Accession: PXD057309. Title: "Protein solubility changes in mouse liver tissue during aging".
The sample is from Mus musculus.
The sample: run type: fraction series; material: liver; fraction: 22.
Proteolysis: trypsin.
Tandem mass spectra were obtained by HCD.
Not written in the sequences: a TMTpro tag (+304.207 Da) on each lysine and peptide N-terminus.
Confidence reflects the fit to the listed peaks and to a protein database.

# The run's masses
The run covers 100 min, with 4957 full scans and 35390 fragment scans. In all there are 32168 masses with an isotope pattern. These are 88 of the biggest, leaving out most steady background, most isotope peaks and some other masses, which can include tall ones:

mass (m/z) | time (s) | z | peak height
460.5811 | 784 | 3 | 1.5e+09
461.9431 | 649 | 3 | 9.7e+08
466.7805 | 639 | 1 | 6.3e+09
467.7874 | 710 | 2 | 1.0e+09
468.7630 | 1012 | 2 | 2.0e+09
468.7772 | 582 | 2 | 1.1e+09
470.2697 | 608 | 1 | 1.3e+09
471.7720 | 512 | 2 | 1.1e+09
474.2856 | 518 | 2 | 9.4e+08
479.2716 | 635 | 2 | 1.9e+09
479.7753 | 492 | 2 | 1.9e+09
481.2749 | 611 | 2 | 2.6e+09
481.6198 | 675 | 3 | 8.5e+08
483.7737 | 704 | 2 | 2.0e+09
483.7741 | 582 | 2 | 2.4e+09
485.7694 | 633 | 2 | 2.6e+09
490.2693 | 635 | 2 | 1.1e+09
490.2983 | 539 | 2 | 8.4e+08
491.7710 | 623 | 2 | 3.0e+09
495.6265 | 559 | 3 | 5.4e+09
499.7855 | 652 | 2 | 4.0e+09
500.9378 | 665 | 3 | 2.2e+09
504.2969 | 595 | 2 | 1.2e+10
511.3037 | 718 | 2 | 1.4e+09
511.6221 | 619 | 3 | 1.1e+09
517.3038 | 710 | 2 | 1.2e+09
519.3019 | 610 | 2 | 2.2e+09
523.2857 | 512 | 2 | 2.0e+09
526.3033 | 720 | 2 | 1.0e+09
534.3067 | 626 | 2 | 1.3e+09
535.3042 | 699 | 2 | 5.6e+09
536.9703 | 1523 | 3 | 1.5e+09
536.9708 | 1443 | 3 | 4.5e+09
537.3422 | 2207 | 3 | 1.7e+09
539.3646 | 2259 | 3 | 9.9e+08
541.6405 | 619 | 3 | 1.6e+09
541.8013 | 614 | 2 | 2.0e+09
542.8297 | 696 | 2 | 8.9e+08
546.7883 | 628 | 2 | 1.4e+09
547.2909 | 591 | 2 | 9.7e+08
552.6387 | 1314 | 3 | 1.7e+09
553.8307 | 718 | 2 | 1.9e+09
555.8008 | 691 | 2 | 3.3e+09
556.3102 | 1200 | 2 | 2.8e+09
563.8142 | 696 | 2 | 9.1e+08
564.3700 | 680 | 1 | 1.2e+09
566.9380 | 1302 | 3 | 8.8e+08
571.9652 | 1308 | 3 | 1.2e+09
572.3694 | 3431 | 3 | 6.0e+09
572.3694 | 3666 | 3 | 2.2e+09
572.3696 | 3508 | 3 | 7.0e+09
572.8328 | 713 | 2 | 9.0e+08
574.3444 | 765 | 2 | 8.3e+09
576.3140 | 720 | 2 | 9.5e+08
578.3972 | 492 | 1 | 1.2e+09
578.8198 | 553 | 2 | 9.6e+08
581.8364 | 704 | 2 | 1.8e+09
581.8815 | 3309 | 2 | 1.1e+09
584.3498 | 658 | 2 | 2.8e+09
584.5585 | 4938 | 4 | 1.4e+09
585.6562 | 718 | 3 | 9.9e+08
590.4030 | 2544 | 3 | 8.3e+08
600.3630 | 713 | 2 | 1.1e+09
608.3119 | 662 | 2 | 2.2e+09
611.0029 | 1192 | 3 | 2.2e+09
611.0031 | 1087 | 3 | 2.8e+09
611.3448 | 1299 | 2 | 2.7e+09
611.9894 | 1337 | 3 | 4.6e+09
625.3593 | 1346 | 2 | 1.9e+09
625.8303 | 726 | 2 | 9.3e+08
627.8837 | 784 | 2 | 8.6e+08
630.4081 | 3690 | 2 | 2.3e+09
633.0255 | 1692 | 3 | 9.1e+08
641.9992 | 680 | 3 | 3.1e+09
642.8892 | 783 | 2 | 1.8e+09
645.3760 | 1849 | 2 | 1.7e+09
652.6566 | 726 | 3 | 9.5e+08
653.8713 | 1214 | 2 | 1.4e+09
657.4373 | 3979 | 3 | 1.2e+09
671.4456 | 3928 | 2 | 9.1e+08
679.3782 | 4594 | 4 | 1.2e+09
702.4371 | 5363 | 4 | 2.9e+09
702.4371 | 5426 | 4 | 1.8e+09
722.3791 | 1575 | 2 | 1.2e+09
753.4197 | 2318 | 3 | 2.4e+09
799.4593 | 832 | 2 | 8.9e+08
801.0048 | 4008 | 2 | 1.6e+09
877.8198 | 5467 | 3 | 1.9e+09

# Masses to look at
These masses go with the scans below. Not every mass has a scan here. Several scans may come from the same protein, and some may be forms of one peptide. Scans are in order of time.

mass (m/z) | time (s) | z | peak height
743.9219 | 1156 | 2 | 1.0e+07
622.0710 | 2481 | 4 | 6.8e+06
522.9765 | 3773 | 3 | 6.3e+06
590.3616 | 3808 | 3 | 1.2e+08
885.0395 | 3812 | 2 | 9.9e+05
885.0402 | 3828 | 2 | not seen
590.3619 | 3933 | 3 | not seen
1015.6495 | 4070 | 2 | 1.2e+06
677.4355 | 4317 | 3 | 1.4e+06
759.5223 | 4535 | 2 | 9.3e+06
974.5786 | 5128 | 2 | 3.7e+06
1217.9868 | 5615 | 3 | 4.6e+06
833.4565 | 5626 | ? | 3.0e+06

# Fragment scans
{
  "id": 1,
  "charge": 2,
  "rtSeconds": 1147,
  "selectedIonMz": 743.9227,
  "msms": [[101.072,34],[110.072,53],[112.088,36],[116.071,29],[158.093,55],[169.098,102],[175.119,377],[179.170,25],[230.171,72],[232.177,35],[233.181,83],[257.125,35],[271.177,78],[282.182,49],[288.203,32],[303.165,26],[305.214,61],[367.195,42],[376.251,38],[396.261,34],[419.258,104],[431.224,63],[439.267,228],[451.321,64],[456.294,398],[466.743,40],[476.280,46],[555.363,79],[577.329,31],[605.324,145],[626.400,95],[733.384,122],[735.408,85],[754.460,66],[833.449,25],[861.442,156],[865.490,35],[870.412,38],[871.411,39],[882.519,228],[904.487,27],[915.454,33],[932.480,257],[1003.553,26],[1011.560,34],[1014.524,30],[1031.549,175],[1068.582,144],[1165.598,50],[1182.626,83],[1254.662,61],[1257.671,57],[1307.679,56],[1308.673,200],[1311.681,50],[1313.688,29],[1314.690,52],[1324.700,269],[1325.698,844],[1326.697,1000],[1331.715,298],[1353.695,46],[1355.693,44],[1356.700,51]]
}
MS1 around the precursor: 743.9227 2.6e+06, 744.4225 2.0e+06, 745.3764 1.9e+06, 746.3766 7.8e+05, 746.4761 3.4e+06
Candidate sequences: {"NGEQQAVPALR": "99%"}
Source protein: Protein disulfide-isomerase A5 (Pdia5, Q921X9)
Peak assignments: 456.29 -> y4 | 175.12 -> y1 | 932.48 -> b6 | 439.27 -> y4-17 | 882.52 -> y8 | 1031.55 -> b7 | 861.44 -> b5 | 605.32 -> b3 | 1068.58 -> y10 | 733.38 -> b4 | 419.26 -> b1 | 169.10 -> PA internal | 626.40 -> y6 | 735.41 -> precursor-17^2 | 555.36 -> y5 | 271.18 -> y2-17 | 754.46 -> y7 | 305.21 -> whole tag | 158.09 -> y1-17 | 282.18 -> PAL internal | 476.28 -> b2 | 112.09 -> R-17 immonium | 865.49 -> y8-17 | 257.13 -> QQ internal | 101.07 -> Q immonium | 1011.56 -> y9 | 915.45 -> b6-17 | 288.20 -> y2 | 577.33 -> a3 | 1014.52 -> b7-17 | 904.49 -> a6 | 1003.55 -> a7 | 833.45 -> a5

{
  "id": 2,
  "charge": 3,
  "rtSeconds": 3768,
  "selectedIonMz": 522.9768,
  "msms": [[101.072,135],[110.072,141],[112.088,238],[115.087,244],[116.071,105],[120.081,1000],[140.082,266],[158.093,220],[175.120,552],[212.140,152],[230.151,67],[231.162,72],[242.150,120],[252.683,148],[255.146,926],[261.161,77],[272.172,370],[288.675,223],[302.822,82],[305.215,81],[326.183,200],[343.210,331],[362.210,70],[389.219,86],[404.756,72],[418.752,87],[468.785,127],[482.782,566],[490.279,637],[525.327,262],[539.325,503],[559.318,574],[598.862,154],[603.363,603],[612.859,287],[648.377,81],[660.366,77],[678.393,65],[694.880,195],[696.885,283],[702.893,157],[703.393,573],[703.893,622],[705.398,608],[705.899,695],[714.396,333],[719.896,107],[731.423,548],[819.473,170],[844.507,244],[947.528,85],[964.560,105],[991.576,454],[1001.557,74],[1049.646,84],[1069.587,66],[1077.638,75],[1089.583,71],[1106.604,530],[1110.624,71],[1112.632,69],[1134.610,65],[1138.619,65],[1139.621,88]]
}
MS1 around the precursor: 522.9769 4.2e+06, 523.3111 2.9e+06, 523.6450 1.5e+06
Candidate sequences: {"RDFLQLFAPR": "99%"}
Source protein: Transforming growth factor beta-1-induced transcript 1 protein (Tgfb1i1, Q62219)
Peak assignments: 120.08 -> F immonium | 255.15 -> y2-17 | 490.28 -> y4 | 705.40 -> b3-18 | 603.36 -> y5 | 559.32 -> b2-17 | 482.78 -> b5^2 | 175.12 -> y1 | 731.42 -> y6 | 1106.60 -> y9 | 539.33 -> b6^2 | 991.58 -> y8 | 272.17 -> y2 | 714.40 -> y6-17 | 343.21 -> y3 | 612.86 -> b7^2 | 844.51 -> y7 | 112.09 -> R-17 immonium | 288.68 -> b2^2 | 158.09 -> y1-17 | 326.18 -> y3-17 | 819.47 -> b4-17 | 101.07 -> Q immonium | 242.15 -> LQ internal | 964.56 -> b5 | 418.75 -> b4^2 | 389.22 -> FLQ internal | 947.53 -> b5-17 | 1049.65 -> a6 | 305.22 -> whole tag | 648.38 -> b8^2 | 261.16 -> FL internal | 1077.64 -> b6 | 231.16 -> b1^2 | 1089.58 -> y9-17 | 362.21 -> b3^2

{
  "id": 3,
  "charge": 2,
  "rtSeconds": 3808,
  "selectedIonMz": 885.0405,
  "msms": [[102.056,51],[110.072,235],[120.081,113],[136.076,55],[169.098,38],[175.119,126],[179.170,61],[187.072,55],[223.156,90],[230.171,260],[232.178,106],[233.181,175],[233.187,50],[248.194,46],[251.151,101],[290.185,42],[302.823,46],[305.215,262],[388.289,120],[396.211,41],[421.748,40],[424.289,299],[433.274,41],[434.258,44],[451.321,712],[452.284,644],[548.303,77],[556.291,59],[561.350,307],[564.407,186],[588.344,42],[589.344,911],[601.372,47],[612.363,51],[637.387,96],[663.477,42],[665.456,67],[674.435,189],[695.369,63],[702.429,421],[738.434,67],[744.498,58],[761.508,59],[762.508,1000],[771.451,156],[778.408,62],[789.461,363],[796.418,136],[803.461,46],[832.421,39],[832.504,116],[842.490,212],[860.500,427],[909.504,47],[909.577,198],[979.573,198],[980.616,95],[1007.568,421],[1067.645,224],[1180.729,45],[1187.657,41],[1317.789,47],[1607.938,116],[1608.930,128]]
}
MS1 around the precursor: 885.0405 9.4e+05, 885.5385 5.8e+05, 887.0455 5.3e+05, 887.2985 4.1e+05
Candidate sequences: {"FHISAFPTLK": "99%"}
Source protein: Protein disulfide-isomerase A5 (Pdia5, Q921X9)
Peak assignments: 762.51 -> y4 | 589.34 -> b2 | 451.32 -> y1 | 452.28 -> b1 | 860.50 -> b5 | 702.43 -> b3 | 1007.57 -> b6 | 789.46 -> b4 | 561.35 -> a2 | 424.29 -> a1 | 305.22 -> whole tag | 110.07 -> H immonium | 1067.65 -> y7 | 842.49 -> b5-18 | 979.57 -> a6 | 909.58 -> y5 | 674.44 -> a3 | 564.41 -> y2 | 771.45 -> b4-18 | 832.50 -> a5 | 120.08 -> F immonium | 251.15 -> HI internal | 980.62 -> y6 | 223.16 -> HI-28 internal | 665.46 -> y3 | 744.50 -> y4-18 | 1317.79 -> y9 | 1180.73 -> y8 | 1187.66 -> b8-18 | 421.75 -> b5-18^2

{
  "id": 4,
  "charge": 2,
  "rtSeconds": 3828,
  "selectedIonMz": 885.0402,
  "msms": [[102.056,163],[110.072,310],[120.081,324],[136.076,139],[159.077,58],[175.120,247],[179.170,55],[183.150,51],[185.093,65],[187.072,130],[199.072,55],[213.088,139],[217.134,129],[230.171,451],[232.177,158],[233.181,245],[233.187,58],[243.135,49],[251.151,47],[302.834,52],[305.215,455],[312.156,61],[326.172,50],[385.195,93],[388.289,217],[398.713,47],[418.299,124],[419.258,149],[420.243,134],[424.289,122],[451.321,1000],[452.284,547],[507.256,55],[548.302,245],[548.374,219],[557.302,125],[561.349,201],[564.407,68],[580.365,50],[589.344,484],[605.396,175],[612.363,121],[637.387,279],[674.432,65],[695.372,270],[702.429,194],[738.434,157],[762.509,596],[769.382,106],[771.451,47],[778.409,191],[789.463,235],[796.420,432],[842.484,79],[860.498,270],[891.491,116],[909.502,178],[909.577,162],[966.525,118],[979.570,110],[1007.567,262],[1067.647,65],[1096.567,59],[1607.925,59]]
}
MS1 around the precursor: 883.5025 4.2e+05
The same precursor as scan 3 and at about the same time. The peaks in common include scan 3's b4, b5, b6, y1, y2, y4, y5 and y7.
Candidate sequences: {"FHISAFPTLK": "99%"}
Source protein: Protein disulfide-isomerase A5 (Pdia5, Q921X9)
Peak assignments: 451.32 -> y1 | 762.51 -> y4 | 452.28 -> b1 | 589.34 -> b2 | 305.22 -> whole tag | 120.08 -> F immonium | 110.07 -> H immonium | 860.50 -> b5 | 1007.57 -> b6 | 789.46 -> b4 | 561.35 -> a2 | 702.43 -> b3 | 909.58 -> y5 | 424.29 -> a1 | 979.57 -> a6 | 842.48 -> b5-18 | 564.41 -> y2 | 674.43 -> a3 | 1067.65 -> y7 | 159.08 -> SA internal | 771.45 -> b4-18 | 251.15 -> HI internal

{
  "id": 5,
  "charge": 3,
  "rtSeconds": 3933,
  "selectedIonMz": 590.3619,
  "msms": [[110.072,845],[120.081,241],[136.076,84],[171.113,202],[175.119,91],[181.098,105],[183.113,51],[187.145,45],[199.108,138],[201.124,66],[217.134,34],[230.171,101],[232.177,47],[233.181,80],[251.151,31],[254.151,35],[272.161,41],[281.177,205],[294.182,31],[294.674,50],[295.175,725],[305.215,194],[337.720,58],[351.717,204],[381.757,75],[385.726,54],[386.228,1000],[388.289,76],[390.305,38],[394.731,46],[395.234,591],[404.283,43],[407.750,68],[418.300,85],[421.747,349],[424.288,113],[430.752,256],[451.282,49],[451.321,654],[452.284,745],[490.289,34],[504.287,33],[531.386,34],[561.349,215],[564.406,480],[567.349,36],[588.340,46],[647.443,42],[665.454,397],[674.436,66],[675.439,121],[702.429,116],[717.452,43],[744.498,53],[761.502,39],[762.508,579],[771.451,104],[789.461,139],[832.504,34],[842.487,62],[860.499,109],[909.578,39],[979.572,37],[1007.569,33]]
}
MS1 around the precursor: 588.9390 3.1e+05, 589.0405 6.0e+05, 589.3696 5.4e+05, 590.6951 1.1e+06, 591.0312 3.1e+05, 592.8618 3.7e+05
Same neutral mass as scan 4, in a different charge state, but 2 min later. The peaks in common include that scan's b3, b4, b5, b6, y1, y2, y4 and y5.
Candidate sequences: {"FHISAFPTLK": "99%"}
Source protein: Protein disulfide-isomerase A5 (Pdia5, Q921X9)
Peak assignments: 386.23 -> b4-18^2 | 110.07 -> H immonium | 452.28 -> b1 | 295.18 -> b2^2 | 451.32 -> y1 | 395.23 -> b4^2 | 762.51 -> y4 | 564.41 -> y2 | 665.45 -> y3 | 421.75 -> b5-18^2 | 430.75 -> b5^2 | 120.08 -> F immonium | 561.35 -> a2 | 351.72 -> b3^2 | 171.11 -> PT-28 internal | 305.22 -> whole tag | 789.46 -> b4 | 199.11 -> PT internal | 702.43 -> b3 | 424.29 -> a1 | 860.50 -> b5 | 181.10 -> PT-18 internal | 771.45 -> b4-18 | 381.76 -> y4^2 | 201.12 -> IS internal | 674.44 -> a3 | 842.49 -> b5-18 | 744.50 -> y4-18 | 183.11 -> IS-18 internal | 647.44 -> y3-18 | 272.16 -> ISA internal | 909.58 -> y5 | 979.57 -> a6 | 254.15 -> ISA-18 internal | 832.50 -> a5 | 1007.57 -> b6 | 504.29 -> b6^2 | 251.15 -> HI internal

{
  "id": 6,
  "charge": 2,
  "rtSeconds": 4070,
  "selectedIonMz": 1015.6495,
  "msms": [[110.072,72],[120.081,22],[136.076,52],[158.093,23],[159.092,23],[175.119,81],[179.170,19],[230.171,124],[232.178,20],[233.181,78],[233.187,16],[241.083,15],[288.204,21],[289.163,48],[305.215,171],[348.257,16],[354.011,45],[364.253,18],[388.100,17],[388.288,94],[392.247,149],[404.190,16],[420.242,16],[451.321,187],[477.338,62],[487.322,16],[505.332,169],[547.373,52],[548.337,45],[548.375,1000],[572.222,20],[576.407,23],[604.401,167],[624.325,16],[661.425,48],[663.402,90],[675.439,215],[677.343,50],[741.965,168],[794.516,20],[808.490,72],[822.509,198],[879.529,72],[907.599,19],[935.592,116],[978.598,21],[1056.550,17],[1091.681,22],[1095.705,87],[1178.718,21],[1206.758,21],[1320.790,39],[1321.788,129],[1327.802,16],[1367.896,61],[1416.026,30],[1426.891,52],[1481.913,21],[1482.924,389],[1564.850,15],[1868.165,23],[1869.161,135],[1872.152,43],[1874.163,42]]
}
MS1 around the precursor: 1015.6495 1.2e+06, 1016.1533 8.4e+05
Candidate sequences: {"SIVAFLKDPK": "99%"}
Source protein: Protein disulfide-isomerase A5 (Pdia5, Q921X9)
Peak assignments: 548.38 -> y2 | 1482.92 -> b8 | 675.44 -> b4 | 822.51 -> b5 | 451.32 -> y1 | 305.22 -> whole tag | 505.33 -> b2 | 741.97 -> b8^2 | 604.40 -> b3 | 392.25 -> b1 | 935.59 -> b6 | 663.40 -> y3 | 1095.71 -> y4 | 808.49 -> FLKD internal | 477.34 -> a2 | 1367.90 -> b7 | 1426.89 -> y7 | 661.43 -> LKD internal | 548.34 -> KD internal | 576.41 -> a3 | 120.08 -> F immonium | 794.52 -> a5 | 907.60 -> a6 | 364.25 -> a1 | 487.32 -> b2-18

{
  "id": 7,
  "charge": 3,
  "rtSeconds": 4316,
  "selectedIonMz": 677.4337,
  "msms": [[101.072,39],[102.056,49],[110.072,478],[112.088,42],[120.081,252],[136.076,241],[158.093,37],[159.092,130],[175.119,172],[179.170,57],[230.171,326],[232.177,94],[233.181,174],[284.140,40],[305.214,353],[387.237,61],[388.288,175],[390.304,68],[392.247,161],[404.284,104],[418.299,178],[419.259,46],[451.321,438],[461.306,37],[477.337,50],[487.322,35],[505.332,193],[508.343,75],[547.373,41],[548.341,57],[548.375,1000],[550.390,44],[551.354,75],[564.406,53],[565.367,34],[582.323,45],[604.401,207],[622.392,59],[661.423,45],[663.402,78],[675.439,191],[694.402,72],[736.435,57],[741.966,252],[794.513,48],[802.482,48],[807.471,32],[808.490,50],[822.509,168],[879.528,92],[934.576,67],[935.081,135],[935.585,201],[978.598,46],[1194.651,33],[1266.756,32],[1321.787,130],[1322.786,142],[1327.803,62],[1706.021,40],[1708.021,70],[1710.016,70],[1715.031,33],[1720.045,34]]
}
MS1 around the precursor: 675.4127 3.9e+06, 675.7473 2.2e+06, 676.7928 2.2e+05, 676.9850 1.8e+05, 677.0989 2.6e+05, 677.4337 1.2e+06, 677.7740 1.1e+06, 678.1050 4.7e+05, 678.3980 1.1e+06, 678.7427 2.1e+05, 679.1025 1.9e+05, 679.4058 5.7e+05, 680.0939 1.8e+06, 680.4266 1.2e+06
Same neutral mass as scan 6, in a different charge state, but 4 min later. Shared peaks include scan 6's b3, b4, b5, b6, b8^2, y1, y2 and y3.
Candidate sequences: {"SIVAFLKDPK": "99%"}
Source protein: Protein disulfide-isomerase A5 (Pdia5, Q921X9)
Peak assignments: 548.38 -> y2 | 451.32 -> y1 | 305.21 -> whole tag | 741.97 -> b8^2 | 120.08 -> F immonium | 604.40 -> b3 | 935.59 -> b6 | 505.33 -> b2 | 675.44 -> b4 | 822.51 -> b5 | 392.25 -> b1 | 663.40 -> y3 | 548.34 -> KD internal | 808.49 -> FLKD internal | 477.34 -> a2 | 794.51 -> a5 | 661.42 -> LKD internal | 487.32 -> b2-18

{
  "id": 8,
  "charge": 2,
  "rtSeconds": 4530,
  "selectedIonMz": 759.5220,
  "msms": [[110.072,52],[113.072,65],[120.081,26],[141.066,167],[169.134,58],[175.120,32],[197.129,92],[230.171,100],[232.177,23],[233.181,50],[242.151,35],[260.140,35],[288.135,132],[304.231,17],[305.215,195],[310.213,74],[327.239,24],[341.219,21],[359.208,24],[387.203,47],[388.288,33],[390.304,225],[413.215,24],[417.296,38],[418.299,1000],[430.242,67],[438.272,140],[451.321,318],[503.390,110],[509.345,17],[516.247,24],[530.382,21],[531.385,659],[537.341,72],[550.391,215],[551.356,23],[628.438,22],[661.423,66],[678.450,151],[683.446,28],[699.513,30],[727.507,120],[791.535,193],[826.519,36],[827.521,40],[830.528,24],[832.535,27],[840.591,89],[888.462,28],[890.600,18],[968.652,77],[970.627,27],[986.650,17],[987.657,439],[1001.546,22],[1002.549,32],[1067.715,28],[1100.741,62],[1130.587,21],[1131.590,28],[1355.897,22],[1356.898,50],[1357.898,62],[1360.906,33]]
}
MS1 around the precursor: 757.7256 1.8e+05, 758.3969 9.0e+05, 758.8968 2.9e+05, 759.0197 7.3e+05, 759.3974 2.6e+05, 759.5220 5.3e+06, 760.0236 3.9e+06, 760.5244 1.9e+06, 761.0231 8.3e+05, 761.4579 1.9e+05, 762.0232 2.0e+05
Candidate sequences: {"LIPVLQVK": "99%"}
Source protein: KN motif and ankyrin repeat domain-containing protein 2 (Kank2, Q8BX02)
Peak assignments: 418.30 -> b1 | 531.39 -> b2 | 987.66 -> y6 | 451.32 -> y1 | 390.30 -> a1 | 550.39 -> y2 | 305.22 -> whole tag | 791.54 -> y4 | 678.45 -> y3 | 438.27 -> PVLQ internal | 727.51 -> b4 | 503.39 -> a2 | 197.13 -> PV internal | 840.59 -> b5 | 968.65 -> b6 | 310.21 -> IPV internal | 537.34 -> PVLQV internal | 661.42 -> y3-17 | 1100.74 -> y7 | 169.13 -> PV-28 internal | 242.15 -> LQ internal | 699.51 -> a4 | 1067.72 -> b7 | 970.63 -> y6-17 | 628.44 -> b3 | 341.22 -> VLQ internal | 890.60 -> y5

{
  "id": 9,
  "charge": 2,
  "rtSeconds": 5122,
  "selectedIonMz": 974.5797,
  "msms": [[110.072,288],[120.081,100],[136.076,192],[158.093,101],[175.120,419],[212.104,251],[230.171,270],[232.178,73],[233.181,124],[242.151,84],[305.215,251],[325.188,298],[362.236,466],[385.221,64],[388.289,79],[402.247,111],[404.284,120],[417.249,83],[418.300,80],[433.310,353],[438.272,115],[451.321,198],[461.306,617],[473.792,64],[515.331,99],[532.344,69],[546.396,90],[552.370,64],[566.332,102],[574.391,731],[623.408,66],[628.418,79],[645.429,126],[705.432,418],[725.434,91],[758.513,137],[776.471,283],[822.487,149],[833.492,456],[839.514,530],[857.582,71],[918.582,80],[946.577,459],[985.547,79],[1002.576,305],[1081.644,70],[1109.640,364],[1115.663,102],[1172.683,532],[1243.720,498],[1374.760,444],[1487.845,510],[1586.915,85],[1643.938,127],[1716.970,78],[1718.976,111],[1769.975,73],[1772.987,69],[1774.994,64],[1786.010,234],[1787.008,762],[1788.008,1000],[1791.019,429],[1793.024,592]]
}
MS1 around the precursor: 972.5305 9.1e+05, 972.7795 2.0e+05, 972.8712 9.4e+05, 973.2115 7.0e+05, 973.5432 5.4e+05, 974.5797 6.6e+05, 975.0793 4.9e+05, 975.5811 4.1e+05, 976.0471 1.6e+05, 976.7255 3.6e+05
Candidate sequences: {"GVLMAGLYPNLIQVR": "99%"}
Source protein: ATP-dependent RNA helicase DHX30 (Dhx30, Q99PU8)
Peak assignments: 574.39 -> b3 | 461.31 -> b2 | 1172.68 -> y10 | 839.51 -> y7 | 1487.85 -> y13 | 1243.72 -> y11 | 362.24 -> b1 | 946.58 -> b7 | 833.49 -> b6 | 1374.76 -> y12 | 175.12 -> y1 | 705.43 -> b4 | 1109.64 -> b8 | 433.31 -> a2 | 1002.58 -> y8 | 325.19 -> PNL internal | 776.47 -> b5 | 212.10 -> PN internal | 305.22 -> whole tag | 136.08 -> Y immonium | 822.49 -> y7-17 | 438.27 -> PNLI internal | 402.25 -> y3 | 566.33 -> PNLIQ internal | 1115.66 -> y9 | 158.09 -> y1-17 | 515.33 -> y4 | 725.43 -> y6-17 | 546.40 -> a3 | 1586.92 -> y14 | 242.15 -> IQ internal | 918.58 -> a7 | 985.55 -> y8-17 | 628.42 -> y5 | 1081.64 -> a8 | 385.22 -> y3-17

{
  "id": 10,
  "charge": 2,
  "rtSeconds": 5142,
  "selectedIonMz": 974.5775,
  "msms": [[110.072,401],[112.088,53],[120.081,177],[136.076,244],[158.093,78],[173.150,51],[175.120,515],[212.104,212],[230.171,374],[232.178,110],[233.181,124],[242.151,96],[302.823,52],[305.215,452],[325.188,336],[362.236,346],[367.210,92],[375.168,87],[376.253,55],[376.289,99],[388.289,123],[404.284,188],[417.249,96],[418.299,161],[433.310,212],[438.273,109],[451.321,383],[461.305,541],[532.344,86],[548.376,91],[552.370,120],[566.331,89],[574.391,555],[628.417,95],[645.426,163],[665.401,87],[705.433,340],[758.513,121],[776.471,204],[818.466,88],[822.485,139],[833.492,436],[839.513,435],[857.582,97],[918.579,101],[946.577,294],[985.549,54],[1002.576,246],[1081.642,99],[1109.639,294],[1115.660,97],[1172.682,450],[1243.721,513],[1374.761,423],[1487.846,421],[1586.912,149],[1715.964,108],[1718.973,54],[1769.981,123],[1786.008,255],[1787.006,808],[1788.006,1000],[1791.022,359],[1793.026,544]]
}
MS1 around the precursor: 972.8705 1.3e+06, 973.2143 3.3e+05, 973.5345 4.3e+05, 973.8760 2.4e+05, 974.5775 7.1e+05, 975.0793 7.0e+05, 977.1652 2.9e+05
The same precursor as scan 9 and at about the same time. The peaks in common include scan 9's y7, y8, y9, y10, y11, y12, y13 and y14.
Candidate sequences: {"GVLMAGLYPNLIQVR": "99%"}
Source protein: ATP-dependent RNA helicase DHX30 (Dhx30, Q99PU8)
Peak assignments: 574.39 -> b3 | 461.31 -> b2 | 175.12 -> y1 | 1243.72 -> y11 | 305.22 -> whole tag | 1172.68 -> y10 | 833.49 -> b6 | 839.51 -> y7 | 1374.76 -> y12 | 1487.85 -> y13 | 362.24 -> b1 | 705.43 -> b4 | 325.19 -> PNL internal | 1109.64 -> b8 | 946.58 -> b7 | 1002.58 -> y8 | 136.08 -> Y immonium | 433.31 -> a2 | 212.10 -> PN internal | 776.47 -> b5 | 1586.91 -> y14 | 822.49 -> y7-17 | 438.27 -> PNLI internal | 918.58 -> a7 | 1081.64 -> a8 | 1115.66 -> y9 | 242.15 -> IQ internal | 628.42 -> y5 | 566.33 -> PNLIQ internal | 375.17 -> YPN internal | 665.40 -> PNLIQV internal | 158.09 -> y1-17 | 985.55 -> y8-17 | 112.09 -> R-17 immonium

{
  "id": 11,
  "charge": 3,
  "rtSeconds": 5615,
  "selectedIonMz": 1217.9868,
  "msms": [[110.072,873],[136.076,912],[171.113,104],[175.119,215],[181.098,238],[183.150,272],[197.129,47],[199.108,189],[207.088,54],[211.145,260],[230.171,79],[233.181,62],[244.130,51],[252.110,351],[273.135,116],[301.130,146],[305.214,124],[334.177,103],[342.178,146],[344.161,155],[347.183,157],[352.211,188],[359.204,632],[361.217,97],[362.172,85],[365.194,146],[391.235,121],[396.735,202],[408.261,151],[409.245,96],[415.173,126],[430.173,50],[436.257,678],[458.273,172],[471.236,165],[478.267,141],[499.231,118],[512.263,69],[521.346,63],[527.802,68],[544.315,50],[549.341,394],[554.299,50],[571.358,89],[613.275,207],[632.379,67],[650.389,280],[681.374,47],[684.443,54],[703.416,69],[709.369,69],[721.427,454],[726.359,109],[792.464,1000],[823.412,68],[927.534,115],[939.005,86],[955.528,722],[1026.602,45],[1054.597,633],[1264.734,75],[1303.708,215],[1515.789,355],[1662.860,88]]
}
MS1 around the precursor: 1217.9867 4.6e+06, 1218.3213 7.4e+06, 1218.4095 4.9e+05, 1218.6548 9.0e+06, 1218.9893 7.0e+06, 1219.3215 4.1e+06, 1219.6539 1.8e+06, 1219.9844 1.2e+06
Candidate sequences: {"MITAAYVPLPTYHNLFPDSMTATQLLVPSR": "99%"}
Source protein: RNA-binding protein 39 (Rbm39, Q8VH51)
Peak assignments: 792.46 -> b5 | 136.08 -> Y immonium | 110.07 -> H immonium | 955.53 -> b6 | 436.26 -> b1 | 1054.60 -> b7 | 359.20 -> y3 | 721.43 -> b4 | 549.34 -> b2 | 1515.79 -> y14 | 252.11 -> HN internal | 650.39 -> b3 | 183.15 -> PL-28 internal | 211.15 -> PL internal | 181.10 -> PT-18 internal | 175.12 -> y1 | 1303.71 -> y12 | 613.28 -> PTYHN internal | 199.11 -> PT internal | 458.27 -> y4 | 344.16 -> PTY-18 internal | 408.26 -> a1 | 301.13 -> YH internal | 342.18 -> y3-17 | 365.19 -> HNL internal | 415.17 -> YHN internal | 305.21 -> whole tag | 499.23 -> PTYH internal | 273.14 -> YH-28 internal | 927.53 -> a6 | 726.36 -> PTYHNL internal | 171.11 -> PT-28 internal | 334.18 -> AYV internal | 409.25 -> PLPT internal | 571.36 -> y5 | 1662.86 -> y15 | 939.01 -> b14^2 | 362.17 -> PTY internal | 1264.73 -> b9 | 703.42 -> b4-18 | 512.26 -> HNLF internal | 709.37 -> PLPTYH internal | 823.41 -> y15-17^2 | 632.38 -> b3-18 | 521.35 -> a2 | 684.44 -> y6 | 244.13 -> TAA internal | 197.13 -> VP internal | 1026.60 -> a7

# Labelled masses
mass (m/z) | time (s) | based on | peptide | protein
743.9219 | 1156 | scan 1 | NGEQQAVPALR | Pdia5
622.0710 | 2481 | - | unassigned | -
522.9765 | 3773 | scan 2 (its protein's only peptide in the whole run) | RDFLQLFAPR | Tgfb1i1 (rests on one peptide)
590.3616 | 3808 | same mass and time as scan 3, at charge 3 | FHISAFPTLK | Pdia5
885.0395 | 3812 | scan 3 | FHISAFPTLK | Pdia5
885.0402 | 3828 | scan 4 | FHISAFPTLK | Pdia5
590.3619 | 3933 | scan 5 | FHISAFPTLK | Pdia5
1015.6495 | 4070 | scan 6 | SIVAFLKDPK | Pdia5
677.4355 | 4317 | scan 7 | SIVAFLKDPK | Pdia5
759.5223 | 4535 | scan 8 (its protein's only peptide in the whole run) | LIPVLQVK | Kank2 (rests on one peptide)
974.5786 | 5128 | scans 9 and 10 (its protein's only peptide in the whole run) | GVLMAGLYPNLIQVR | Dhx30 (rests on one peptide)
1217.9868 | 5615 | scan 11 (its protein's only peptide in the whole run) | MITAAYVPLPTYHNLFPDSMTATQLLVPSR | Rbm39 (rests on one peptide)
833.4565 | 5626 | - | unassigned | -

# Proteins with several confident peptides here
- Scans 1, 3, 4, 5, 6 and 7: 3 peptides of Protein disulfide-isomerase A5 (Pdia5, Q921X9). These scans cover residues 128-137, 345-354 and 358-368 of its 517 residues.